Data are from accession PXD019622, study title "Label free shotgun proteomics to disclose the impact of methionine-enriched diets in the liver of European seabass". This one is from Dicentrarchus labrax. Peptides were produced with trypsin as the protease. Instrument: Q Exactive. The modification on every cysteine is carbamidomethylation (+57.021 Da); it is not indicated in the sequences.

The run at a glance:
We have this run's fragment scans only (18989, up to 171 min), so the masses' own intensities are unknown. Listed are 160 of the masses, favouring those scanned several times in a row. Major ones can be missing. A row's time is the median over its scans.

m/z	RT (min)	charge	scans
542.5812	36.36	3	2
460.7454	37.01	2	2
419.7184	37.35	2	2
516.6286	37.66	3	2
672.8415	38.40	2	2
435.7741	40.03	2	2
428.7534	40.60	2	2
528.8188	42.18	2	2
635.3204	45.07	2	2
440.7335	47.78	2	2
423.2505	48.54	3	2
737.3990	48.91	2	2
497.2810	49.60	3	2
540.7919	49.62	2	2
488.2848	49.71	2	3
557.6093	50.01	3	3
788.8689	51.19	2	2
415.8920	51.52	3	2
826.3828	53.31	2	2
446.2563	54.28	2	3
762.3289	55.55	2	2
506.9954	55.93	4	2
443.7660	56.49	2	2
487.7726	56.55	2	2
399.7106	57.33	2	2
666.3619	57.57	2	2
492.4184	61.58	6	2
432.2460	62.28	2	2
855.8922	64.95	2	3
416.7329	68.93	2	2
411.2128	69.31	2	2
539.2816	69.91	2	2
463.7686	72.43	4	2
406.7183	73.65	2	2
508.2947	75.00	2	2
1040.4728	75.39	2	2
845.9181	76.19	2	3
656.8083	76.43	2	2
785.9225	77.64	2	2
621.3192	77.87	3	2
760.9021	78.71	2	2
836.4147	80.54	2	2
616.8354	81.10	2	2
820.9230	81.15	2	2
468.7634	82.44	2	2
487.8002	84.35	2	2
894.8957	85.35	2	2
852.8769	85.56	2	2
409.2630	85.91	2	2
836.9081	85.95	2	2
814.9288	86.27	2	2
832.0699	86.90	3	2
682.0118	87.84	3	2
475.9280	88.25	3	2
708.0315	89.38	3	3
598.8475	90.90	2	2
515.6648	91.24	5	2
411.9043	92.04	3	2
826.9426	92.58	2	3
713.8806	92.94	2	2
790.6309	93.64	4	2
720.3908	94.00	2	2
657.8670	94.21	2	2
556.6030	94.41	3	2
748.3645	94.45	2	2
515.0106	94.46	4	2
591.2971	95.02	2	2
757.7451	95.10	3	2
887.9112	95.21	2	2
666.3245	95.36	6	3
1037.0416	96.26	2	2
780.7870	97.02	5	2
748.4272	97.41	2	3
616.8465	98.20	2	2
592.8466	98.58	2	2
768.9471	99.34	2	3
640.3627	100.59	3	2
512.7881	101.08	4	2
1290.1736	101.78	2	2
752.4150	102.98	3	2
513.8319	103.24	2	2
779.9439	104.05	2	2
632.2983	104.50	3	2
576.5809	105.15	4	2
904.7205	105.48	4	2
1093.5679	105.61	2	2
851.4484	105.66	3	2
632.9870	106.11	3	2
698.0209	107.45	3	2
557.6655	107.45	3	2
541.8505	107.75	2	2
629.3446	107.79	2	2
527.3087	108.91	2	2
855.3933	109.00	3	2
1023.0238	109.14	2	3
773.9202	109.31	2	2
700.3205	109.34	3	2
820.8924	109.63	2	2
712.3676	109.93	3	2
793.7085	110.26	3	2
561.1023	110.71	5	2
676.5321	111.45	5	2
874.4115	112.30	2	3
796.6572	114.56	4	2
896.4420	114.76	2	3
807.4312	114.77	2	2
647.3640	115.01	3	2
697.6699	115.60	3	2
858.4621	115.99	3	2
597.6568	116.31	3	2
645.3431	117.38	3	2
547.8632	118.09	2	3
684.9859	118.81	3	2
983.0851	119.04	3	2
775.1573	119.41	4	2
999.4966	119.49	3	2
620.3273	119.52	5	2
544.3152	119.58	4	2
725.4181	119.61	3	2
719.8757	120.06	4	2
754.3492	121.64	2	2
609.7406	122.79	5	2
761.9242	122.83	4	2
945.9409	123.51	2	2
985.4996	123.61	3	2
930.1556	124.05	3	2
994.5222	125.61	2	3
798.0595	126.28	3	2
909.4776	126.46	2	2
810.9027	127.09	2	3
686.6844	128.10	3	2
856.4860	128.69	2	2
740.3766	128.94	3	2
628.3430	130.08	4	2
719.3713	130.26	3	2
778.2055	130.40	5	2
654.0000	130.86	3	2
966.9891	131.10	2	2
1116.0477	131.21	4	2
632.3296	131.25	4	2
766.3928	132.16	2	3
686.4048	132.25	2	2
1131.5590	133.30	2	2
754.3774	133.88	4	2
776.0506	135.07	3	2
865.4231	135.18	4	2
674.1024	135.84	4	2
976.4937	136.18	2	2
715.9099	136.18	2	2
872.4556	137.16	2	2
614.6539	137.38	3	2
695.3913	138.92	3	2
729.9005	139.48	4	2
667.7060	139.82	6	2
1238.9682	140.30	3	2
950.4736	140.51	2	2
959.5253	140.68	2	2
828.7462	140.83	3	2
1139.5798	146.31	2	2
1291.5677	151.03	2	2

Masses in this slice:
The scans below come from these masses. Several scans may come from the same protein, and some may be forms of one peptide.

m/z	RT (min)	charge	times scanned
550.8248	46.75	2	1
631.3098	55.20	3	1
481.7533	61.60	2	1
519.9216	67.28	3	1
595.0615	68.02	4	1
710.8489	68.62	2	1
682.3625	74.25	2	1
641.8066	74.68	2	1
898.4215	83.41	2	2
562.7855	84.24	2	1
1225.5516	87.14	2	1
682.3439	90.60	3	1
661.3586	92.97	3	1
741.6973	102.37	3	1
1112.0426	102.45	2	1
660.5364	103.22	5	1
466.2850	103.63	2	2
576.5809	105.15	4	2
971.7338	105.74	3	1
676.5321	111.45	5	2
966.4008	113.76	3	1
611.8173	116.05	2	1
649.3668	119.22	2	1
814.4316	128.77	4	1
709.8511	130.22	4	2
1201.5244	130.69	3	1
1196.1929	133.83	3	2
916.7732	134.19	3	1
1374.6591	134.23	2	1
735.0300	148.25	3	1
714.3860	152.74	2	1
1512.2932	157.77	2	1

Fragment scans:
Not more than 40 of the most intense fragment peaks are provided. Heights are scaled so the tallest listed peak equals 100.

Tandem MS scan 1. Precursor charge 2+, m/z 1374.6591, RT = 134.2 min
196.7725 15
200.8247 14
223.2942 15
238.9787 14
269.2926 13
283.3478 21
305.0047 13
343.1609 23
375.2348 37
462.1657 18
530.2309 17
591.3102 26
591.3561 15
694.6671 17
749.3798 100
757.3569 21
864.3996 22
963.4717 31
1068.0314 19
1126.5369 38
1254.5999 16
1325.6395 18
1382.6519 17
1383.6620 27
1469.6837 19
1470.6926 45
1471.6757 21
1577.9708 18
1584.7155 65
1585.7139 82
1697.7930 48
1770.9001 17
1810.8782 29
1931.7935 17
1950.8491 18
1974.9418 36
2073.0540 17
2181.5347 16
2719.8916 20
Possible sequences:
  TLSMNEVYLIDSGAQYVDGTTDVTR (confident)
Fragment assignments:
m/z 375.2348: y(3)
m/z 591.3102: y(5)
m/z 749.3798: y(7)
m/z 864.3996: y(8)
m/z 963.4717: y(9)
m/z 1126.5369: y(10)
m/z 1254.5999: y(11)
m/z 1325.6395: y(12)
m/z 1382.6519: y(13)
m/z 1469.6837: y(14)
m/z 1584.7155: y(15)
m/z 1697.7930: y(16)
m/z 1810.8782: y(17)
m/z 530.2309: b(5)-17
m/z 757.3569: b(7)-18
m/z 343.1609: NEV internal
m/z 462.1657: SMNE internal
m/z 1383.6620: y(13)+i
m/z 1585.7139: y(15)+i

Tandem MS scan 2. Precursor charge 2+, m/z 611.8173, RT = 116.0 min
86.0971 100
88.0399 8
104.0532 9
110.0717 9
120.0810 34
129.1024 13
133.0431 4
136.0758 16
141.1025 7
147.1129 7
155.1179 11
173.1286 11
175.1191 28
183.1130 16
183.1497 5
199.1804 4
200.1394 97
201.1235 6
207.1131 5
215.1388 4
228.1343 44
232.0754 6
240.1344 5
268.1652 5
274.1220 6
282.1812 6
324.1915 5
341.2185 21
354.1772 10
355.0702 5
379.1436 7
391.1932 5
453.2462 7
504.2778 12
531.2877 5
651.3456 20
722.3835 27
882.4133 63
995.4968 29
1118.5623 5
Possible sequences:
  NLICAFLTDR (likely)
  NIICAFLTDR (unlikely)
Mass alone cannot separate the I and L versions.
Fragment assignments, taking the likeliest candidate:
m/z 175.1191: y(1)
m/z 391.1932: y(3)
m/z 504.2778: y(4)
m/z 651.3456: y(5)
m/z 722.3835: y(6)
m/z 882.4133: y(7)
m/z 995.4968: y(8)
m/z 228.1343: b(2)
m/z 341.2185: b(3)
m/z 324.1915: b(3)-17
m/z 200.1394: a(2)
m/z 215.1388: LT internal
m/z 232.0754: CA internal
m/z 274.1220: IC internal
m/z 379.1436: CAF internal
m/z 86.0971: imm. L/I
m/z 88.0399: imm. D
m/z 120.0810: imm. F
m/z 133.0431: imm. C(cam)

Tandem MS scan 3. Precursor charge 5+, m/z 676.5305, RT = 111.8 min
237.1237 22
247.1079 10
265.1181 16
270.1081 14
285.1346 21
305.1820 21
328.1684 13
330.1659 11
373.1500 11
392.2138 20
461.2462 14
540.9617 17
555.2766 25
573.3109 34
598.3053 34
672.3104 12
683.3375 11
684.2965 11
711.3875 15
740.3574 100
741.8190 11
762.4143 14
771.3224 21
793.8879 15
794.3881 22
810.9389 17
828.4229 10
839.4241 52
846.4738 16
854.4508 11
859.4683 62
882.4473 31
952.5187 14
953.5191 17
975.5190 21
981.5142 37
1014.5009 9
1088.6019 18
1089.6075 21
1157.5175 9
Possible sequences:
  FHDFHSPALEDADFDNKPMVLLVGQYSTGK (probable)
Fragment assignments:
m/z 305.1820: y(3)
m/z 392.2138: y(4)
m/z 555.2766: y(5)
m/z 683.3375: y(6)
m/z 740.3574: y(7)
m/z 839.4241: y(8)
m/z 952.5187: y(9)
m/z 285.1346: b(2)
m/z 771.3224: b(6)
m/z 741.8190: b(13)(2+)
m/z 1157.5175: b(20)(2+)
m/z 328.1684: PMV internal

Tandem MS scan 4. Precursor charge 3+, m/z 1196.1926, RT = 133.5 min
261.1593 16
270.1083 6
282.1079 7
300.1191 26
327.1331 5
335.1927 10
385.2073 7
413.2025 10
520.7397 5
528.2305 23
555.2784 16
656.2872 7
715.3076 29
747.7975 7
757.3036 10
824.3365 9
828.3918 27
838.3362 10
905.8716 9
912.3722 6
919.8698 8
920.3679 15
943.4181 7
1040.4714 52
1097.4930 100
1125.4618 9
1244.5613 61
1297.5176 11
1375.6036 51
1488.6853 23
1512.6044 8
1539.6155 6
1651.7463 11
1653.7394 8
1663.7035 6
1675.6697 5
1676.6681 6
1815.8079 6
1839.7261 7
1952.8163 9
Possible sequences:
  IFPSDLDQSNMHGDSQYYIMFGPDICGYSTK (probable)
Fragment assignments:
m/z 335.1927: y(3)
m/z 555.2784: y(5)
m/z 715.3076: y(6)
m/z 828.3918: y(7)
m/z 943.4181: y(8)
m/z 1040.4714: y(9)
m/z 520.7397: y(9)(2+)
m/z 1097.4930: y(10)
m/z 1244.5613: y(11)
m/z 1375.6036: y(12)
m/z 1488.6853: y(13)
m/z 1651.7463: y(14)
m/z 1663.7035: y(29)(2+)
m/z 261.1593: b(2)
m/z 270.1083: GPD internal
m/z 282.1079: PSD-18 internal
m/z 300.1191: PSD internal
m/z 327.1331: YY internal
m/z 413.2025: PSDL internal
m/z 528.2305: PSDLD internal
m/z 656.2872: PSDLDQ internal

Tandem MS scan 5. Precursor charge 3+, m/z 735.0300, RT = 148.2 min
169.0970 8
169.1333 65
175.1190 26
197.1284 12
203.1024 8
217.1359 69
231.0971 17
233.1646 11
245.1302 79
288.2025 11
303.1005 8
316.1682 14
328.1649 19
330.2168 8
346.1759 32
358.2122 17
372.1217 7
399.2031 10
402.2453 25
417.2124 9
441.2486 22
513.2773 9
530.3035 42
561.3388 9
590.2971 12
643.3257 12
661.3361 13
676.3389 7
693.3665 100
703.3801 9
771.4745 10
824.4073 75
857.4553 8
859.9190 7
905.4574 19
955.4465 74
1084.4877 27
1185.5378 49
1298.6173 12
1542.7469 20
Possible sequences:
  LMAPFTPFITEMMYQNLR (confident)
Fragment assignments:
m/z 175.1190: y(1)
m/z 288.2025: y(2)
m/z 402.2453: y(3)
m/z 530.3035: y(4)
m/z 693.3665: y(5)
m/z 824.4073: y(6)
m/z 955.4465: y(7)
m/z 1084.4877: y(8)
m/z 1185.5378: y(9)
m/z 1298.6173: y(10)
m/z 1542.7469: y(12)
m/z 245.1302: b(2)
m/z 316.1682: b(3)
m/z 661.3361: b(6)
m/z 905.4574: b(8)
m/z 513.2773: y(4)-17
m/z 676.3389: y(5)-17
m/z 643.3257: b(6)-18
m/z 217.1359: a(2)
m/z 169.0970: AP internal
m/z 203.1024: TE-28 internal
m/z 231.0971: TE internal
m/z 328.1649: PFT-18 internal
m/z 346.1759: PFT internal
m/z 358.2122: PFI internal
m/z 417.2124: APFT internal
m/z 590.2971: PFTPF internal
m/z 703.3801: PFTPFI internal

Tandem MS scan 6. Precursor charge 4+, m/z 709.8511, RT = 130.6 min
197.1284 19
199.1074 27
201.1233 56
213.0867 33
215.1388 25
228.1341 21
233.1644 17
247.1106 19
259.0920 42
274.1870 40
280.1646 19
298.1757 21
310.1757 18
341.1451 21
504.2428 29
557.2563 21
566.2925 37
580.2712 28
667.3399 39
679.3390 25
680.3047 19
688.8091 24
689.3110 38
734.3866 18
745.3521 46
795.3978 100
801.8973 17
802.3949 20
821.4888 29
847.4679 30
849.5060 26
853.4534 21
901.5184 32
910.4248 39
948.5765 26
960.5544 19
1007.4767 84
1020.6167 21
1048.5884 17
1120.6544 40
Possible sequences:
  CKDDELTHLYTLILNPDQTYEVR (probable)
Fragment assignments:
m/z 274.1870: y(2)
m/z 566.2925: y(4)
m/z 667.3399: y(5)
m/z 795.3978: y(6)
m/z 910.4248: y(7)
m/z 1007.4767: y(8)
m/z 504.2428: y(8)(2+)
m/z 688.8091: b(11)(2+)
m/z 745.3521: b(12)(2+)
m/z 801.8973: b(13)(2+)
m/z 341.1451: PDQ internal
m/z 689.3110: b(11)(2+)+i
m/z 802.3949: b(13)(2+)+i

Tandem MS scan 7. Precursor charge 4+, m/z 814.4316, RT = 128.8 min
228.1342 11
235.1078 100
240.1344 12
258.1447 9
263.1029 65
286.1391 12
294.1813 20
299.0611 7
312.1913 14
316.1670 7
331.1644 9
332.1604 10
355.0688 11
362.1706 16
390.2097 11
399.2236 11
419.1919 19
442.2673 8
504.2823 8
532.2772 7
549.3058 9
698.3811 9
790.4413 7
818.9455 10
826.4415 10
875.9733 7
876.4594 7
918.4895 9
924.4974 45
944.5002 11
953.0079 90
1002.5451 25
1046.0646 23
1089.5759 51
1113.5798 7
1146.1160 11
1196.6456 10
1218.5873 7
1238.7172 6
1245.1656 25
Possible sequences:
  DFVGLSFPTISSVGPNGAIIHYRPLPETNR (confident)
Fragment assignments:
m/z 390.2097: y(3)
m/z 826.4415: y(7)
m/z 698.3811: y(11)(2+)
m/z 790.4413: y(13)(2+)
m/z 818.9455: y(14)(2+)
m/z 875.9733: y(15)(2+)
m/z 924.4974: y(16)(2+)
m/z 953.0079: y(17)(2+)
m/z 1002.5451: y(18)(2+)
m/z 1046.0646: y(19)(2+)
m/z 1089.5759: y(20)(2+)
m/z 1146.1160: y(21)(2+)
m/z 1196.6456: y(22)(2+)
m/z 1245.1656: y(23)(2+)
m/z 263.1029: b(2)
m/z 362.1706: b(3)
m/z 419.1919: b(4)
m/z 532.2772: b(5)
m/z 944.5002: y(17)-17(2+)
m/z 235.1078: a(2)
m/z 504.2823: a(5)
m/z 240.1344: GLS-18 internal
m/z 258.1447: GLS internal
m/z 294.1813: PTI-18 internal
m/z 312.1913: PTI internal
m/z 332.1604: SFP internal
m/z 399.2236: PTIS internal

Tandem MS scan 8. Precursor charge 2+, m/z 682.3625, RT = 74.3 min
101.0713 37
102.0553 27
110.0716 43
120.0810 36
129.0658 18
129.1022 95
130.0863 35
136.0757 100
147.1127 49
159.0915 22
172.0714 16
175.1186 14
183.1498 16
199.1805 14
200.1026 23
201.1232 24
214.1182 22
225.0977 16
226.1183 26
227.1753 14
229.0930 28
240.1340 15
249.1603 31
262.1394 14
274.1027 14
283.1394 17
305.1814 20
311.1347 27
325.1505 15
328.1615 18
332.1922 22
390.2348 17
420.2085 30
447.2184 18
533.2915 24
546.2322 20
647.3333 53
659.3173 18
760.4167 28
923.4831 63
Possible sequences:
  VNGGIYLSIDNAK (confident)
Fragment assignments:
m/z 147.1127: y(1)
m/z 332.1922: y(3)
m/z 447.2184: y(4)
m/z 647.3333: y(6)
m/z 760.4167: y(7)
m/z 923.4831: y(8)
m/z 214.1182: b(2)
m/z 328.1615: b(4)
m/z 129.1022: y(1)-18
m/z 130.0863: y(1)-17
m/z 201.1232: y(2)-17
m/z 311.1347: b(4)-17
m/z 172.0714: NG internal
m/z 229.0930: NGG internal
m/z 390.2348: IYL internal
m/z 136.0757: imm. Y

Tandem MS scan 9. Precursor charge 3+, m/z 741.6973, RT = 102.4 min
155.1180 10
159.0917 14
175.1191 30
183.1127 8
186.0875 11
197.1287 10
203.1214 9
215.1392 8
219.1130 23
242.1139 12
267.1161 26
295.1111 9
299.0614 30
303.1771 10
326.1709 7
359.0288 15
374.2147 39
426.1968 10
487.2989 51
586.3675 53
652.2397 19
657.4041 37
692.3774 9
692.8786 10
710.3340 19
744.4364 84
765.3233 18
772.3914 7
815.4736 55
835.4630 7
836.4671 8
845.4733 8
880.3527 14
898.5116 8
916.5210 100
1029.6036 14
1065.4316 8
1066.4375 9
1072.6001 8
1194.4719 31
Possible sequences:
  YMDGGQIDGQEITASAVLAQR (confident)
Fragment assignments:
m/z 175.1191: y(1)
m/z 303.1771: y(2)
m/z 374.2147: y(3)
m/z 487.2989: y(4)
m/z 586.3675: y(5)
m/z 657.4041: y(6)
m/z 744.4364: y(7)
m/z 815.4736: y(8)
m/z 916.5210: y(9)
m/z 1029.6036: y(10)
m/z 295.1111: b(2)
m/z 652.2397: b(6)
m/z 765.3233: b(7)
m/z 880.3527: b(8)
m/z 1065.4316: b(10)
m/z 1194.4719: b(11)
m/z 898.5116: y(9)-18
m/z 267.1161: a(2)
m/z 186.0875: GQ internal
m/z 197.1287: IT-18 internal
m/z 215.1392: IT internal
m/z 1066.4375: b(10)+i

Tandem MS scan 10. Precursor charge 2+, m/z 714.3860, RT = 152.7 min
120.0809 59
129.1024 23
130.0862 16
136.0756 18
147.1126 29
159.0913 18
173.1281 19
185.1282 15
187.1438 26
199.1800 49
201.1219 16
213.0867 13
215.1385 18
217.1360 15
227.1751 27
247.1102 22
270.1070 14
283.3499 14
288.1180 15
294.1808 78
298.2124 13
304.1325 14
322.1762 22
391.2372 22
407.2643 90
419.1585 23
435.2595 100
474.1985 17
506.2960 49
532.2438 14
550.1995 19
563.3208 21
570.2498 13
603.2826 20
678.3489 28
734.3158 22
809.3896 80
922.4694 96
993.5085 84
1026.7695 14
Possible sequences:
  (pyro)-QPLLAIMDTAMIK (confident)
Fragment assignments:
m/z 147.1126: y(1)
m/z 391.2372: y(3)
m/z 563.3208: y(5)
m/z 678.3489: y(6)
m/z 809.3896: y(7)
m/z 922.4694: y(8)
m/z 993.5085: y(9)
m/z 322.1762: b(3)
m/z 435.2595: b(4)
m/z 506.2960: b(5)
m/z 129.1024: y(1)-18
m/z 130.0862: y(1)-17
m/z 294.1808: a(3)
m/z 407.2643: a(4)
m/z 185.1282: LA internal
m/z 199.1800: LL-28 internal
m/z 227.1751: LL internal
m/z 270.1070: DTA-18 internal
m/z 288.1180: DTA internal
m/z 298.2124: LLA internal
m/z 304.1325: TAM internal
m/z 419.1585: MDTA internal

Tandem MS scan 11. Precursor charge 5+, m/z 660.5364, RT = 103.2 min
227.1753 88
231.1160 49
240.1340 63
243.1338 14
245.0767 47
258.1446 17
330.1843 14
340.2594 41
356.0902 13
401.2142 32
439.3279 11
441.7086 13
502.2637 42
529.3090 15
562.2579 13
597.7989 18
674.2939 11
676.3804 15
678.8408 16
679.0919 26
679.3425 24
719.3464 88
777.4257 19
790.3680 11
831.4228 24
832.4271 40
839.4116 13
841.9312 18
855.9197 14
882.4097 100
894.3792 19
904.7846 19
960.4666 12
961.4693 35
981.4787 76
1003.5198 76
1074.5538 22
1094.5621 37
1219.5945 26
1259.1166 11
Possible sequences:
  GTVVMVPVYTLHRDPDLWSEPETFKPER (probable)
Fragment assignments:
m/z 401.2142: y(3)
m/z 529.3090: y(4)
m/z 676.3804: y(5)
m/z 777.4257: y(6)
m/z 1003.5198: y(8)
m/z 502.2637: y(8)(2+)
m/z 1219.5945: y(10)
m/z 839.4116: y(20)(3+)
m/z 904.7846: y(22)(3+)
m/z 981.4787: y(24)(3+)
m/z 258.1446: b(3)
m/z 240.1340: b(3)-18
m/z 330.1843: VVM internal

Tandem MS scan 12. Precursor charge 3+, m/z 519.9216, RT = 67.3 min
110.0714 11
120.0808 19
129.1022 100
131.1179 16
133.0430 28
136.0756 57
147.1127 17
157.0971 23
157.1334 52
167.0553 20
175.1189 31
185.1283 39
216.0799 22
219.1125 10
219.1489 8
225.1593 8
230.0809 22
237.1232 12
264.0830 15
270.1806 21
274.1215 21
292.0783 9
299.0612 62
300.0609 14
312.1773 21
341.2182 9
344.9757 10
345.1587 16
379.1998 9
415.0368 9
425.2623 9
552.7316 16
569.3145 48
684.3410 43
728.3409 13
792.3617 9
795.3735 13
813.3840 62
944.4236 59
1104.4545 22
Possible sequences:
  GVIALCMEDGSIHR (confident)
Fragment assignments:
m/z 175.1189: y(1)
m/z 312.1773: y(2)
m/z 425.2623: y(3)
m/z 569.3145: y(5)
m/z 684.3410: y(6)
m/z 813.3840: y(7)
m/z 944.4236: y(8)
m/z 1104.4545: y(9)
m/z 552.7316: y(9)(2+)
m/z 157.0971: b(2)
m/z 270.1806: b(3)
m/z 341.2182: b(4)
m/z 795.3735: y(7)-18
m/z 129.1022: a(2)
m/z 157.1334: IA-28 internal
m/z 185.1283: IA internal
m/z 264.0830: CM-28 internal
m/z 274.1215: LC internal
m/z 292.0783: CM internal
m/z 345.1587: ALC internal
m/z 110.0714: imm. H
m/z 133.0430: imm. C(cam)

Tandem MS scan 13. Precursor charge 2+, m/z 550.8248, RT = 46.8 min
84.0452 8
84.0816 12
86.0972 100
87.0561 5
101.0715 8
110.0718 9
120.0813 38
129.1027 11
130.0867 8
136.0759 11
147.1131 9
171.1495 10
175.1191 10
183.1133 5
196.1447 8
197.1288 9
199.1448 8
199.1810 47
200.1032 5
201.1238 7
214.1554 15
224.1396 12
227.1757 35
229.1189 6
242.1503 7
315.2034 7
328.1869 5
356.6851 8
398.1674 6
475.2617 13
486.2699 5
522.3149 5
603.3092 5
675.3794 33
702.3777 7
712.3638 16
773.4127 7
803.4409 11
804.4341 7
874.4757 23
Possible sequences:
  LLAQSLAQTR (probable)
Fragment assignments:
m/z 175.1191: y(1)
m/z 475.2617: y(4)
m/z 675.3794: y(6)
m/z 803.4409: y(7)
m/z 874.4757: y(8)
m/z 227.1757: b(2)
m/z 199.1810: a(2)
m/z 183.1133: SL-18 internal
m/z 200.1032: AQ internal
m/z 201.1238: SL internal
m/z 84.0452: imm. Q-17
m/z 86.0972: imm. L/I
m/z 101.0715: imm. Q

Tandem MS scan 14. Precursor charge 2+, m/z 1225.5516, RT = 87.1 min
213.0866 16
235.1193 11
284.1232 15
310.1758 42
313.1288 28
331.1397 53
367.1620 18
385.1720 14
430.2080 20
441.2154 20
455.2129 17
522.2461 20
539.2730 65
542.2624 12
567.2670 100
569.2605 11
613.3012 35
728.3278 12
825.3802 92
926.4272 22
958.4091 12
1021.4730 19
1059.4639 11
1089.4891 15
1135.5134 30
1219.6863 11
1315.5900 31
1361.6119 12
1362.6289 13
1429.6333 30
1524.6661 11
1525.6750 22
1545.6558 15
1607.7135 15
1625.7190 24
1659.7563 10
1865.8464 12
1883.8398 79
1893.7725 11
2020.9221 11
Possible sequences:
  GSWVHPEIDNPEYTPDATMYK (confident)
Fragment assignments:
m/z 310.1758: y(2)
m/z 441.2154: y(3)
m/z 542.2624: y(4)
m/z 613.3012: y(5)
m/z 728.3278: y(6)
m/z 825.3802: y(7)
m/z 926.4272: y(8)
m/z 1089.4891: y(9)
m/z 1315.5900: y(11)
m/z 1429.6333: y(12)
m/z 1883.8398: y(16)
m/z 331.1397: b(3)
m/z 430.2080: b(4)
m/z 567.2670: b(5)
m/z 1021.4730: b(9)
m/z 1135.5134: b(10)
m/z 1361.6119: b(12)
m/z 1524.6661: b(13)
m/z 1625.7190: b(14)
m/z 313.1288: b(3)-18
m/z 1607.7135: b(14)-18
m/z 539.2730: a(5)
m/z 213.0866: PD internal
m/z 235.1193: HP internal
m/z 284.1232: PDA internal
m/z 385.1720: TPDA internal
m/z 455.2129: PEID internal

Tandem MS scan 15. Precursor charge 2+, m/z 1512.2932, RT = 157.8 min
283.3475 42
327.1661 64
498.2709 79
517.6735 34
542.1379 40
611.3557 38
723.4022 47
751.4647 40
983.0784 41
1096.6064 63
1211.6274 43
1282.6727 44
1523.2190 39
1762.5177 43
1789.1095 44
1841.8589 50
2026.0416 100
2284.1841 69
Possible sequences:
  TGPAVTTLSAVTEAESLIADSEVAVIGFFK (possible)
Fragment assignments:
m/z 498.2709: y(4)
m/z 611.3557: y(5)
m/z 1096.6064: y(10)
m/z 1211.6274: y(11)
m/z 1282.6727: y(12)
m/z 2026.0416: y(19)
m/z 327.1661: b(4)
m/z 723.4022: b(8)-18

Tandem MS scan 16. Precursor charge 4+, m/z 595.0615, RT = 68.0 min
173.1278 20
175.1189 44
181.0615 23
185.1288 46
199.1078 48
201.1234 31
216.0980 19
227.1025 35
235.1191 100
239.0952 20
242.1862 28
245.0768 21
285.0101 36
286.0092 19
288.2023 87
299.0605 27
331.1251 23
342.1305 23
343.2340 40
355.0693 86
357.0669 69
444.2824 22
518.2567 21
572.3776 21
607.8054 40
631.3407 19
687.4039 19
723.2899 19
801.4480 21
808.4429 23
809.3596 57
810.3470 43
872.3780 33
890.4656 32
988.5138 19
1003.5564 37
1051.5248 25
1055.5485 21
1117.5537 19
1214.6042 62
Possible sequences:
  LKPHLMSQDIPEDWDKTPVK (probable)
Fragment assignments:
m/z 343.2340: y(3)
m/z 444.2824: y(4)
m/z 572.3776: y(5)
m/z 687.4039: y(6)
m/z 988.5138: y(8)
m/z 1117.5537: y(9)
m/z 1214.6042: y(10)
m/z 607.8054: y(10)(2+)
m/z 242.1862: b(2)

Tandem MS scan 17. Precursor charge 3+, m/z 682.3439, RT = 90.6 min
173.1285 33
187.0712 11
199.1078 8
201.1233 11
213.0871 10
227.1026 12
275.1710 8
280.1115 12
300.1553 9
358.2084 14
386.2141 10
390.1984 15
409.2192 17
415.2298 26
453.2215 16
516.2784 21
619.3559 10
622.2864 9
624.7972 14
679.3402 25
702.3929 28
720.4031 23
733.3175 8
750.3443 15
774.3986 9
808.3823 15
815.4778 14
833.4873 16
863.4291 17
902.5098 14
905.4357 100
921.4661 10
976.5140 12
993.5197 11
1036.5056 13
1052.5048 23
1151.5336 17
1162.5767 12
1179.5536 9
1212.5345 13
Possible sequences:
  IAHSPLTICFPEYTGPNK (confident)
Fragment assignments:
m/z 358.2084: y(3)
m/z 415.2298: y(4)
m/z 516.2784: y(5)
m/z 679.3402: y(6)
m/z 808.3823: y(7)
m/z 905.4357: y(8)
m/z 453.2215: y(8)(2+)
m/z 1052.5048: y(9)
m/z 1212.5345: y(10)
m/z 409.2192: b(4)
m/z 619.3559: b(6)
m/z 720.4031: b(7)
m/z 833.4873: b(8)
m/z 993.5197: b(9)
m/z 702.3929: b(7)-18
m/z 815.4778: b(8)-18
m/z 199.1078: PE-28 internal
m/z 227.1026: PE internal

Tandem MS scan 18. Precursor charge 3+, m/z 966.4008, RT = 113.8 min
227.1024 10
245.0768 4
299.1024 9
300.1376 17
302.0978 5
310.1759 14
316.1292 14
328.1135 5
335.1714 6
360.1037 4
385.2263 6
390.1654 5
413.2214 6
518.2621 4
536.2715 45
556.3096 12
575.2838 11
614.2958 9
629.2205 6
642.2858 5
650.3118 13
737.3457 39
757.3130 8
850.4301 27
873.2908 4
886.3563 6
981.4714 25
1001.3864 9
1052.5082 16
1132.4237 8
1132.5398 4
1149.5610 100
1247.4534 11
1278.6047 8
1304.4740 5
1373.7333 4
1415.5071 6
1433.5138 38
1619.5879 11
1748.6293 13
Possible sequences:
  KPDDWDEDMDGEWEPAMISNPEYK (confident)
Fragment assignments:
m/z 310.1759: y(2)
m/z 536.2715: y(4)
m/z 650.3118: y(5)
m/z 737.3457: y(6)
m/z 850.4301: y(7)
m/z 981.4714: y(8)
m/z 1052.5082: y(9)
m/z 1149.5610: y(10)
m/z 575.2838: y(10)(2+)
m/z 1278.6047: y(11)
m/z 642.2858: b(5)
m/z 757.3130: b(6)
m/z 886.3563: b(7)
m/z 1001.3864: b(8)
m/z 1132.4237: b(9)
m/z 1247.4534: b(10)
m/z 1304.4740: b(11)
m/z 1433.5138: b(12)
m/z 1619.5879: b(13)
m/z 1748.6293: b(14)
m/z 518.2621: y(4)-18
m/z 1132.5398: y(10)-17
m/z 1415.5071: b(12)-18
m/z 614.2958: a(5)
m/z 227.1024: EP internal
m/z 245.0768: DE internal
m/z 300.1376: PAM internal
m/z 302.0978: DGE internal
m/z 316.1292: EW internal
m/z 328.1135: PDD internal
m/z 360.1037: DED internal
m/z 390.1654: PEY internal
m/z 413.2214: PAMI internal
m/z 629.2205: PDDWD internal

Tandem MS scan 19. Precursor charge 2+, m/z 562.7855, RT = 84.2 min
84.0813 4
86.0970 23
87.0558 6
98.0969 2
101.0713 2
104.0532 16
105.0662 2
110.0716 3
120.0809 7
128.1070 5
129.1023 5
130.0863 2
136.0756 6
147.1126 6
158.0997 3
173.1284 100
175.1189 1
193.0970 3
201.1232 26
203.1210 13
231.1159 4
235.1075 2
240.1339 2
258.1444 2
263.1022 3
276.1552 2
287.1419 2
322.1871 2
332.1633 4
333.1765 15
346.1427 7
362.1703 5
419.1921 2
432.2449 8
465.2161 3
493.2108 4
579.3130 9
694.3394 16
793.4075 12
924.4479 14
Possible sequences:
  SIMVDFVGEK (confident)
Fragment assignments:
m/z 147.1126: y(1)
m/z 276.1552: y(2)
m/z 333.1765: y(3)
m/z 432.2449: y(4)
m/z 579.3130: y(5)
m/z 694.3394: y(6)
m/z 793.4075: y(7)
m/z 924.4479: y(8)
m/z 201.1232: b(2)
m/z 332.1633: b(3)
m/z 129.1023: y(1)-18
m/z 130.0863: y(1)-17
m/z 258.1444: y(2)-18
m/z 173.1284: a(2)
m/z 203.1210: MV-28 internal
m/z 231.1159: MV internal
m/z 235.1075: DF-28 internal
m/z 263.1022: DF internal
m/z 346.1427: MVD internal
m/z 362.1703: VDF internal
m/z 419.1921: DFVG internal
m/z 493.2108: MVDF internal
m/z 84.0813: imm. K-17
m/z 86.0970: imm. L/I
m/z 104.0532: imm. M
m/z 120.0809: imm. F

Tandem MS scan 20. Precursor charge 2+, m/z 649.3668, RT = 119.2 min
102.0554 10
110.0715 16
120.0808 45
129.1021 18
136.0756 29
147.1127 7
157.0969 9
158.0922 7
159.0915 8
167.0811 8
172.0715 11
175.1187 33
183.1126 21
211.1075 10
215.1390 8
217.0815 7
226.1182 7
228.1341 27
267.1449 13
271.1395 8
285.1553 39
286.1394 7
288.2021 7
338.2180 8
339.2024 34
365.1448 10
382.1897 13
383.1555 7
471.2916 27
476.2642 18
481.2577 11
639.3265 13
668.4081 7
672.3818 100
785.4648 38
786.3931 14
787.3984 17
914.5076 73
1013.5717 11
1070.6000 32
Possible sequences:
  LNGVELPTWLR (confident)
Fragment assignments:
m/z 175.1187: y(1)
m/z 288.2021: y(2)
m/z 672.3818: y(5)
m/z 785.4648: y(6)
m/z 914.5076: y(7)
m/z 1013.5717: y(8)
m/z 1070.6000: y(9)
m/z 228.1341: b(2)
m/z 285.1553: b(3)
m/z 158.0922: y(1)-17
m/z 211.1075: b(2)-17
m/z 267.1449: b(3)-18
m/z 129.1021: GV-28 internal
m/z 157.0969: GV internal
m/z 172.0715: NG internal
m/z 271.1395: NGV internal
m/z 286.1394: GVE internal
m/z 102.0554: imm. E
m/z 159.0915: imm. W

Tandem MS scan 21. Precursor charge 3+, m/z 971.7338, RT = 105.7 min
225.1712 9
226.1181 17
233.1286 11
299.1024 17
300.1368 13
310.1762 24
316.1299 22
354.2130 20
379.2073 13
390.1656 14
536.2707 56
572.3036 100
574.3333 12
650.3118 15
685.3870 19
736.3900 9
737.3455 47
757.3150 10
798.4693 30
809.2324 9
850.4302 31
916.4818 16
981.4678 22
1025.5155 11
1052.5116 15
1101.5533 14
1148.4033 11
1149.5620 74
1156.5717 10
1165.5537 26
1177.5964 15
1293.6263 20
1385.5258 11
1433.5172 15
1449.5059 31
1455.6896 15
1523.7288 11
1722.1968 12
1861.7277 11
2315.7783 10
Relative to scan 18, the neutral mass is about 16.00 Da heavier. Recurring here: that scan's y(2), y(4), y(5), y(6), y(7), y(8), y(9) and y(10). Shifted by that mass: that scan's b(12) to 1449.5059.
Possible sequences:
  KPDDWDEDM(ox)DGEWEPAMISNPEYK (probable)
Fragment assignments:
m/z 310.1762: y(2)
m/z 536.2707: y(4)
m/z 650.3118: y(5)
m/z 737.3455: y(6)
m/z 850.4302: y(7)
m/z 981.4678: y(8)
m/z 1052.5116: y(9)
m/z 1149.5620: y(10)
m/z 757.3150: b(6)
m/z 1449.5059: b(12)
m/z 300.1368: PAM internal
m/z 390.1656: PEY internal

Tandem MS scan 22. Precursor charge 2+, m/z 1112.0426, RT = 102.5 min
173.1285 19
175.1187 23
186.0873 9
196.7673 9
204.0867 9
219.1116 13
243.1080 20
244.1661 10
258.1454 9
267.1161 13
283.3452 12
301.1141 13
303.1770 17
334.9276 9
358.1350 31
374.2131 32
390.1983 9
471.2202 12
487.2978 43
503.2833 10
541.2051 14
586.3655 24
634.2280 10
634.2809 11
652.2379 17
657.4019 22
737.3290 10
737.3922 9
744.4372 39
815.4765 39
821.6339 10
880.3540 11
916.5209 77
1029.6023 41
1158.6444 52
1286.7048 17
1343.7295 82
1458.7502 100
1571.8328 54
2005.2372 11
The same neutral mass as scan 9, at another charge and at about the same time. Recurring here: scan 9's y(3), y(4), y(5), y(6), y(7), y(8), y(9) and y(10).
Possible sequences:
  YMDGGQIDGQEITASAVLAQR (confident)
Fragment assignments:
m/z 175.1187: y(1)
m/z 303.1770: y(2)
m/z 374.2131: y(3)
m/z 487.2978: y(4)
m/z 586.3655: y(5)
m/z 657.4019: y(6)
m/z 744.4372: y(7)
m/z 815.4765: y(8)
m/z 916.5209: y(9)
m/z 1029.6023: y(10)
m/z 1158.6444: y(11)
m/z 1286.7048: y(12)
m/z 1343.7295: y(13)
m/z 1458.7502: y(14)
m/z 1571.8328: y(15)
m/z 652.2379: b(6)
m/z 880.3540: b(8)
m/z 634.2280: b(6)-18
m/z 267.1161: a(2)
m/z 186.0873: GQ internal
m/z 243.1080: GGQ internal
m/z 258.1454: SAV internal
m/z 301.1141: DGQ internal
m/z 358.1350: DGGQ internal

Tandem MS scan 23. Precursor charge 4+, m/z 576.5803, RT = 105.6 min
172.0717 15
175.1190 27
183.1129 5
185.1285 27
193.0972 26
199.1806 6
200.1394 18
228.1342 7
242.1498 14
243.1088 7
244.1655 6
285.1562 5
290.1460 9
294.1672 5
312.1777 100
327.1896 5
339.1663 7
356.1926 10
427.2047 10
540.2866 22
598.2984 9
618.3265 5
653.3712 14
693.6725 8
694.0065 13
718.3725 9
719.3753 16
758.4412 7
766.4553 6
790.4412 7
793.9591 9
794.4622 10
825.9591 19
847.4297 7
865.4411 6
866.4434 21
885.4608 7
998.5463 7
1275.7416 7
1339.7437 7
Possible sequences:
  LALQNIASM(ox)VRPGGILIIDHR (probable)
Fragment assignments:
m/z 175.1190: y(1)
m/z 312.1777: y(2)
m/z 427.2047: y(3)
m/z 540.2866: y(4)
m/z 653.3712: y(5)
m/z 327.1896: y(5)(2+)
m/z 766.4553: y(6)
m/z 790.4412: y(14)(2+)
m/z 185.1285: b(2)
m/z 294.1672: y(2)-18
m/z 758.4412: y(14)-64(2+)
m/z 200.1394: NI-28 internal
m/z 228.1342: NI internal
m/z 242.1498: LQ internal
m/z 243.1088: QN internal
m/z 356.1926: LQN internal

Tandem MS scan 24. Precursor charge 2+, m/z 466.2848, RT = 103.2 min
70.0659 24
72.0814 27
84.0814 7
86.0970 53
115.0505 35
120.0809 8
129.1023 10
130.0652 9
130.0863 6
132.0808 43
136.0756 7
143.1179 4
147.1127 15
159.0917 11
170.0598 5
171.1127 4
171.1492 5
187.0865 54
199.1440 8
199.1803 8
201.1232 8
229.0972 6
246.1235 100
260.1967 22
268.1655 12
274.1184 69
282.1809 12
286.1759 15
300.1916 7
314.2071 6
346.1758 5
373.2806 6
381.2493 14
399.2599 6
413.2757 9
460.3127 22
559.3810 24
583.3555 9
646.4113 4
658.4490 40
Possible sequences:
  SWVVSLLK (confident)
Fragment assignments:
m/z 147.1127: y(1)
m/z 260.1967: y(2)
m/z 373.2806: y(3)
m/z 460.3127: y(4)
m/z 559.3810: y(5)
m/z 658.4490: y(6)
m/z 274.1184: b(2)
m/z 129.1023: y(1)-18
m/z 130.0863: y(1)-17
m/z 246.1235: a(2)
m/z 171.1492: VV-28 internal
m/z 199.1440: VV internal
m/z 201.1232: SL internal
m/z 268.1655: VVS-18 internal
m/z 282.1809: VSL-18 internal
m/z 286.1759: VVS internal
m/z 300.1916: VSL internal
m/z 314.2071: SLL internal
m/z 399.2599: VVSL internal
m/z 413.2757: VSLL internal
m/z 72.0814: imm. V
m/z 84.0814: imm. K-17
m/z 86.0970: imm. L/I
m/z 159.0917: imm. W

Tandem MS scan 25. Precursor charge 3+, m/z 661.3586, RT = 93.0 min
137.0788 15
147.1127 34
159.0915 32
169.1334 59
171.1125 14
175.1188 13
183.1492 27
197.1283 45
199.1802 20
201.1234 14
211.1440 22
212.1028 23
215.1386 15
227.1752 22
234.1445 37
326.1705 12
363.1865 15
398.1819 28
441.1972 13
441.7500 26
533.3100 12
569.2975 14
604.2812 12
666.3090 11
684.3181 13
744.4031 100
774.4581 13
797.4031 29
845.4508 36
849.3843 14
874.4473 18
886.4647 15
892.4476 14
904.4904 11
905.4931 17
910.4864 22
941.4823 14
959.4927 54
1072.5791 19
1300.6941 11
Possible sequences:
  IPVEDKDLINTPNWISK (confident)
Fragment assignments:
m/z 147.1127: y(1)
m/z 234.1445: y(2)
m/z 533.3100: y(4)
m/z 744.4031: y(6)
m/z 845.4508: y(7)
m/z 959.4927: y(8)
m/z 1072.5791: y(9)
m/z 1300.6941: y(11)
m/z 886.4647: y(15)(2+)
m/z 211.1440: b(2)
m/z 797.4031: b(7)
m/z 910.4864: b(8)
m/z 941.4823: y(8)-18
m/z 183.1492: a(2)
m/z 169.1334: PV-28 internal
m/z 197.1283: PV internal
m/z 199.1802: LI-28 internal
m/z 201.1234: IS internal
m/z 212.1028: PN internal
m/z 227.1752: LI internal
m/z 326.1705: PVE internal
m/z 398.1819: PNW internal
m/z 441.1972: PVED internal
m/z 684.3181: PVEDKD internal
m/z 159.0915: imm. W

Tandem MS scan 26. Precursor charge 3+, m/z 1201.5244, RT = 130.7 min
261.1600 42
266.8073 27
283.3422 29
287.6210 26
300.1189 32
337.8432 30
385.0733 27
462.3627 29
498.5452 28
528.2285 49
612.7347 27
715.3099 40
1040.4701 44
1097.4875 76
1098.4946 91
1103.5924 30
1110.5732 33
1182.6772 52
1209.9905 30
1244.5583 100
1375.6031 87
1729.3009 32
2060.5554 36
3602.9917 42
Against scan 4, the neutral mass is about 16.00 Da heavier. Recurring here: that scan's b(2), y(6), y(9), y(10), y(11) and y(12).
Possible sequences:
  IFPSDLDQSNM(ox)HGDSQYYIMFGPDICGYSTK (possible)
Fragment assignments:
m/z 715.3099: y(6)
m/z 1040.4701: y(9)
m/z 1097.4875: y(10)
m/z 1244.5583: y(11)
m/z 1375.6031: y(12)
m/z 261.1600: b(2)
m/z 300.1189: PSD internal
m/z 528.2285: PSDLD internal
m/z 1098.4946: y(10)+i

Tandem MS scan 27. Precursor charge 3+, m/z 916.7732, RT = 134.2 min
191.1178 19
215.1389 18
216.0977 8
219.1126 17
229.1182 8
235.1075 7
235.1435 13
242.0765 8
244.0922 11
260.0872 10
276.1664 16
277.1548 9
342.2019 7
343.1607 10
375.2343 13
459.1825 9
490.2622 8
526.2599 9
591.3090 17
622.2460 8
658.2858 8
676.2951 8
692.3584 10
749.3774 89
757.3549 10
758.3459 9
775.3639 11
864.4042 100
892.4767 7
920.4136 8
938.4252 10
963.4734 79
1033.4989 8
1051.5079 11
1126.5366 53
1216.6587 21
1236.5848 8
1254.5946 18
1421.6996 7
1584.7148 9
Same neutral mass as scan 1, in a different charge state and at about the same time. Shared peaks include scan 1's y(3), y(5), y(7), y(8), y(9), y(10), y(11) and y(15).
Possible sequences:
  TLSMNEVYLIDSGAQYVDGTTDVTR (confident)
Fragment assignments:
m/z 276.1664: y(2)
m/z 375.2343: y(3)
m/z 490.2622: y(4)
m/z 591.3090: y(5)
m/z 692.3584: y(6)
m/z 749.3774: y(7)
m/z 864.4042: y(8)
m/z 963.4734: y(9)
m/z 1126.5366: y(10)
m/z 1254.5946: y(11)
m/z 1584.7148: y(15)
m/z 215.1389: b(2)
m/z 676.2951: b(6)
m/z 775.3639: b(7)
m/z 938.4252: b(8)
m/z 1051.5079: b(9)
m/z 1236.5848: y(11)-18
m/z 658.2858: b(6)-18
m/z 757.3549: b(7)-18
m/z 920.4136: b(8)-18
m/z 1033.4989: b(9)-18
m/z 216.0977: SGA internal
m/z 229.1182: EV internal
m/z 242.0765: DSG-18 internal
m/z 244.0922: NE internal
m/z 260.0872: DSG internal
m/z 277.1548: YL internal
m/z 342.2019: LID internal
m/z 343.1607: NEV internal

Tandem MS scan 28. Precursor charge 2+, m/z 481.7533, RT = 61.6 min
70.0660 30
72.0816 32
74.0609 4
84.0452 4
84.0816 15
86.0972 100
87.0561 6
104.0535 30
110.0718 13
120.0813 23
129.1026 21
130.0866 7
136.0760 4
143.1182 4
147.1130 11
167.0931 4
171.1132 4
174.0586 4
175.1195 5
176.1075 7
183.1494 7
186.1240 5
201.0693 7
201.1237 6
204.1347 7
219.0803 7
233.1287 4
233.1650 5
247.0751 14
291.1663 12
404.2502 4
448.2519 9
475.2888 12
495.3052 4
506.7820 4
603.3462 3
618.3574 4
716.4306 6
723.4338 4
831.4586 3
Possible sequences:
  MDLQALSGK (confident)
Fragment assignments:
m/z 147.1130: y(1)
m/z 204.1347: y(2)
m/z 291.1663: y(3)
m/z 404.2502: y(4)
m/z 475.2888: y(5)
m/z 603.3462: y(6)
m/z 716.4306: y(7)
m/z 831.4586: y(8)
m/z 247.0751: b(2)
m/z 129.1026: y(1)-18
m/z 130.0866: y(1)-17
m/z 186.1240: y(2)-18
m/z 219.0803: a(2)
m/z 201.1237: LS internal
m/z 84.0452: imm. Q-17
m/z 84.0816: imm. K-17
m/z 86.0972: imm. L/I
m/z 104.0535: imm. M

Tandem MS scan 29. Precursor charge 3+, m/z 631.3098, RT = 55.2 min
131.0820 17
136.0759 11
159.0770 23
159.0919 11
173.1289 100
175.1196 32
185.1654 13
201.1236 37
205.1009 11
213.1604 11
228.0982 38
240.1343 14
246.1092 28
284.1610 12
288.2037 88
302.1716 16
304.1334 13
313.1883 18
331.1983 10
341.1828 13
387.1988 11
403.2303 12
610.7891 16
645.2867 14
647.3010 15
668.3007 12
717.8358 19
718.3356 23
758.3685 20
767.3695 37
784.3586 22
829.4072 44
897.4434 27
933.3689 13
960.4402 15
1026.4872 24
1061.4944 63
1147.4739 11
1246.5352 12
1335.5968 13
Possible sequences:
  TGSIVVDGHELHEDDLR (confident)
Fragment assignments:
m/z 175.1196: y(1)
m/z 288.2037: y(2)
m/z 403.2303: y(3)
m/z 647.3010: y(5)
m/z 784.3586: y(6)
m/z 897.4434: y(7)
m/z 1026.4872: y(8)
m/z 610.7891: y(10)(2+)
m/z 1335.5968: y(11)
m/z 668.3007: y(11)(2+)
m/z 717.8358: y(12)(2+)
m/z 767.3695: y(13)(2+)
m/z 159.0770: b(2)
m/z 246.1092: b(3)
m/z 758.3685: y(13)-18(2+)
m/z 228.0982: b(3)-18
m/z 341.1828: b(4)-18
m/z 131.0820: a(2)
m/z 173.1289: SI-28 internal
m/z 185.1654: IV-28 internal
m/z 201.1236: SI internal
m/z 213.1604: IV internal
m/z 718.3356: y(12)(2+)+i

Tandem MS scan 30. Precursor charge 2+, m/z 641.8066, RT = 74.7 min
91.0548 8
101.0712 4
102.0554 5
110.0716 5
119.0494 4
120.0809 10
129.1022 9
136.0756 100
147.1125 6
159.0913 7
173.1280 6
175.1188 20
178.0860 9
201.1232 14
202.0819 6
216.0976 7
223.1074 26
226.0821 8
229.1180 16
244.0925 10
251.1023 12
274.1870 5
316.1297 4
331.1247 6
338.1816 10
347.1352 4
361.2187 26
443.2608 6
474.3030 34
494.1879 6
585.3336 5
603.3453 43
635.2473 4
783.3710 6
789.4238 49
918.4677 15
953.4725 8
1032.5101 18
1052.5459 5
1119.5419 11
Possible sequences:
  YSNEWEISVR (confident)
Fragment assignments:
m/z 175.1188: y(1)
m/z 274.1870: y(2)
m/z 361.2187: y(3)
m/z 474.3030: y(4)
m/z 603.3453: y(5)
m/z 789.4238: y(6)
m/z 918.4677: y(7)
m/z 1032.5101: y(8)
m/z 1119.5419: y(9)
m/z 251.1023: b(2)
m/z 494.1879: b(4)
m/z 585.3336: y(5)-18
m/z 347.1352: b(3)-18
m/z 223.1074: a(2)
m/z 173.1280: IS-28 internal
m/z 201.1232: IS internal
m/z 202.0819: SN internal
m/z 216.0976: NE-28 internal
m/z 226.0821: NE-18 internal
m/z 244.0925: NE internal
m/z 316.1297: EW internal
m/z 331.1247: SNE internal
m/z 102.0554: imm. E
m/z 136.0756: imm. Y
m/z 159.0913: imm. W

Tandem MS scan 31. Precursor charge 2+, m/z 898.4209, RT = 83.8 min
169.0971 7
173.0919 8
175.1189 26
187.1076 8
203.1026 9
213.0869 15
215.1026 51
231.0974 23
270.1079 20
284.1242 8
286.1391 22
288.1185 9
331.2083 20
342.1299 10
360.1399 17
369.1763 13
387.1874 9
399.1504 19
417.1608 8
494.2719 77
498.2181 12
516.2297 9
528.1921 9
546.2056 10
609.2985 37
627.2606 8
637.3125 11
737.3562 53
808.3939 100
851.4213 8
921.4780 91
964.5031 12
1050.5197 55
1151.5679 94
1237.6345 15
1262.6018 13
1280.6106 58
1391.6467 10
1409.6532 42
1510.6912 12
Possible sequences:
  VDATEETELAQDYGVR (confident)
Fragment assignments:
m/z 175.1189: y(1)
m/z 331.2083: y(3)
m/z 494.2719: y(4)
m/z 609.2985: y(5)
m/z 737.3562: y(6)
m/z 808.3939: y(7)
m/z 921.4780: y(8)
m/z 1050.5197: y(9)
m/z 1151.5679: y(10)
m/z 1280.6106: y(11)
m/z 1409.6532: y(12)
m/z 1510.6912: y(13)
m/z 215.1026: b(2)
m/z 286.1391: b(3)
m/z 387.1874: b(4)
m/z 516.2297: b(5)
m/z 1262.6018: y(11)-18
m/z 1391.6467: y(12)-18
m/z 369.1763: b(4)-18
m/z 498.2181: b(5)-18
m/z 627.2606: b(6)-18
m/z 187.1076: a(2)
m/z 173.0919: AT internal
m/z 203.1026: TE-28 internal
m/z 213.0869: TE-18 internal
m/z 231.0974: TE internal
m/z 270.1079: DAT-18 internal
m/z 288.1185: DAT internal
m/z 342.1299: TEE-18 internal
m/z 360.1399: TEE internal
m/z 417.1608: DATE internal

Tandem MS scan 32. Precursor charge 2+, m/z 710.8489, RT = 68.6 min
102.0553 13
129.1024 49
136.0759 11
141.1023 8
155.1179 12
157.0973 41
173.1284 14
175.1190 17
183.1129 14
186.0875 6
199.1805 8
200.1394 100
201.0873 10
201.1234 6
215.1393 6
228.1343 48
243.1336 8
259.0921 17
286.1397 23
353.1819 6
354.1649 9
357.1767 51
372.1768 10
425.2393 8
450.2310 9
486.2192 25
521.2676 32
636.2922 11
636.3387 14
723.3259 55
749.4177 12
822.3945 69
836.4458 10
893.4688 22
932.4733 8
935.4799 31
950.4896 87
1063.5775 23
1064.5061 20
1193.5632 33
Possible sequences:
  NIEEIVSDSASTR (confident)
Fragment assignments:
m/z 175.1190: y(1)
m/z 521.2676: y(5)
m/z 636.2922: y(6)
m/z 723.3259: y(7)
m/z 822.3945: y(8)
m/z 935.4799: y(9)
m/z 1193.5632: y(11)
m/z 228.1343: b(2)
m/z 357.1767: b(3)
m/z 486.2192: b(4)
m/z 200.1394: a(2)
m/z 215.1393: IE-28 internal
m/z 243.1336: IE internal
m/z 259.0921: EE internal
m/z 354.1649: IEE-18 internal
m/z 372.1768: IEE internal
m/z 102.0553: imm. E
Probably mixed in: GVEALGGSLSVTSSR [z=2] - b(2) 157.0973, b(3) 286.1397, y(4) 450.2310, y(7) 749.4177, y(8) 836.4458, y(9) 893.4688, y(10) 950.4896, y(11) 1063.5775

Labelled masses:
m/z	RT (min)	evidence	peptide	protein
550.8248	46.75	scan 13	LLAQSLAQTR	baiap2a
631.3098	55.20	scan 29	TGSIVVDGHELHEDDLR	iars1
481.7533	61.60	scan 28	MDLQALSGK	iars1
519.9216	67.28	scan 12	GVIALCMEDGSIHR	Succinate dehydrogenase [ubiquinone] flavoprotein subunit, mitochondrial (A0A8C4GFF4)
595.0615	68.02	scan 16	LKPHLMSQDIPEDWDKTPVK	PDI
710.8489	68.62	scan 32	NIEEIVSDSASTR	dsc2l
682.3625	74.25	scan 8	VNGGIYLSIDNAK	krt15 (or a close relative)
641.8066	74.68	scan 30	YSNEWEISVR	iars1
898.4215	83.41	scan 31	VDATEETELAQDYGVR	PDI
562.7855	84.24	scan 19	SIMVDFVGEK	ncl
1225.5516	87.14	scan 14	GSWVHPEIDNPEYTPDATMYK	CALR
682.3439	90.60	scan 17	IAHSPLTICFPEYTGPNK	Guanine nucleotide-binding protein G(i) subunit alpha-2 (A0A8C4FFE8)
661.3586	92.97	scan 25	IPVEDKDLINTPNWISK	dsc2l
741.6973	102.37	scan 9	YMDGGQIDGQEITASAVLAQR	RRM domain-containing protein (A0A8P4G7N2)
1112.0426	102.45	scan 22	YMDGGQIDGQEITASAVLAQR	RRM domain-containing protein (A0A8P4G7N2)
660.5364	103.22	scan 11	GTVVMVPVYTLHRDPDLWSEPETFKPER	unspecific monooxygenase (A0A8C4GY36)
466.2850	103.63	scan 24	SWVVSLLK	gnmt
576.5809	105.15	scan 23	LALQNIASM(ox)VRPGGILIIDHR	gnmt
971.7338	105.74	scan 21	KPDDWDEDM(ox)DGEWEPAMISNPEYK	CALR
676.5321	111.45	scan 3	FHDFHSPALEDADFDNKPMVLLVGQYSTGK	ehd1a
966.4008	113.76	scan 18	KPDDWDEDMDGEWEPAMISNPEYK	CALR
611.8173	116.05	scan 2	NLICAFLTDR (I or L uncertain)	rock1
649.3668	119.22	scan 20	LNGVELPTWLR	PISD
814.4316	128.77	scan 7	DFVGLSFPTISSVGPNGAIIHYRPLPETNR	xpnpep1
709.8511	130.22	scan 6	CKDDELTHLYTLILNPDQTYEVR	CALR
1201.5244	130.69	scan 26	IFPSDLDQSNM(ox)HGDSQYYIMFGPDICGYSTK (uncertain)	CALR, if the peptide is right
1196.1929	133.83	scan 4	IFPSDLDQSNMHGDSQYYIMFGPDICGYSTK	CALR
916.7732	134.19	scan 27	TLSMNEVYLIDSGAQYVDGTTDVTR	xpnpep1
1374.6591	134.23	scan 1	TLSMNEVYLIDSGAQYVDGTTDVTR	xpnpep1
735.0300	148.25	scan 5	LMAPFTPFITEMMYQNLR	iars1
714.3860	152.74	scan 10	(pyro)-QPLLAIMDTAMIK	unspecific monooxygenase (A0A8C4GY36)
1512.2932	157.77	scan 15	TGPAVTTLSAVTEAESLIADSEVAVIGFFK (uncertain)	PDI, if the peptide is right

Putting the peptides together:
- Scans 1, 7 and 27: 2 peptides of Xaa-Pro aminopeptidase 1 (xpnpep1, A0A8C4GF36). These scans cover residues 411-465 of its 656 residues.
- Scans 4, 6, 14, 18 and 21: 4 peptides of Calreticulin (CALR, M9QRZ6). These scans cover residues 113-143, 164-186, 250-273 and 288-308 of its 426 residues. Scan 26 may belong here too.
- Scans 5, 28, 29 and 30: 4 peptides of Isoleucine--tRNA ligase, cytoplasmic (iars1, A0A8C4EMX1). These scans cover residues 127-136, 769-786, 931-947 and 1149-1157 of its 1270 residues.
- Scans 10 and 11: 2 peptides of unspecific monooxygenase (LOC127377913, A0A8C4GY36). These scans cover residues 82-94 and 403-430 of its 517 residues.
- Scans 16 and 31: 2 peptides of Protein disulfide-isomerase (PDI, U3LS30). These scans cover residues 80-95 and 349-368 of its 513 residues. Scan 15 may belong here too.
- Scans 23 and 24: 2 peptides of Glycine N-methyltransferase (gnmt, A0A8P4JUS2). These scans cover residues 56-63 and 166-186 of its 303 residues.
- Scans 25 and 32: 2 peptides of Desmocollin 1 (dsc2l, A0A8P4KHM2). These scans cover residues 143-155 and 360-376 of its 896 residues.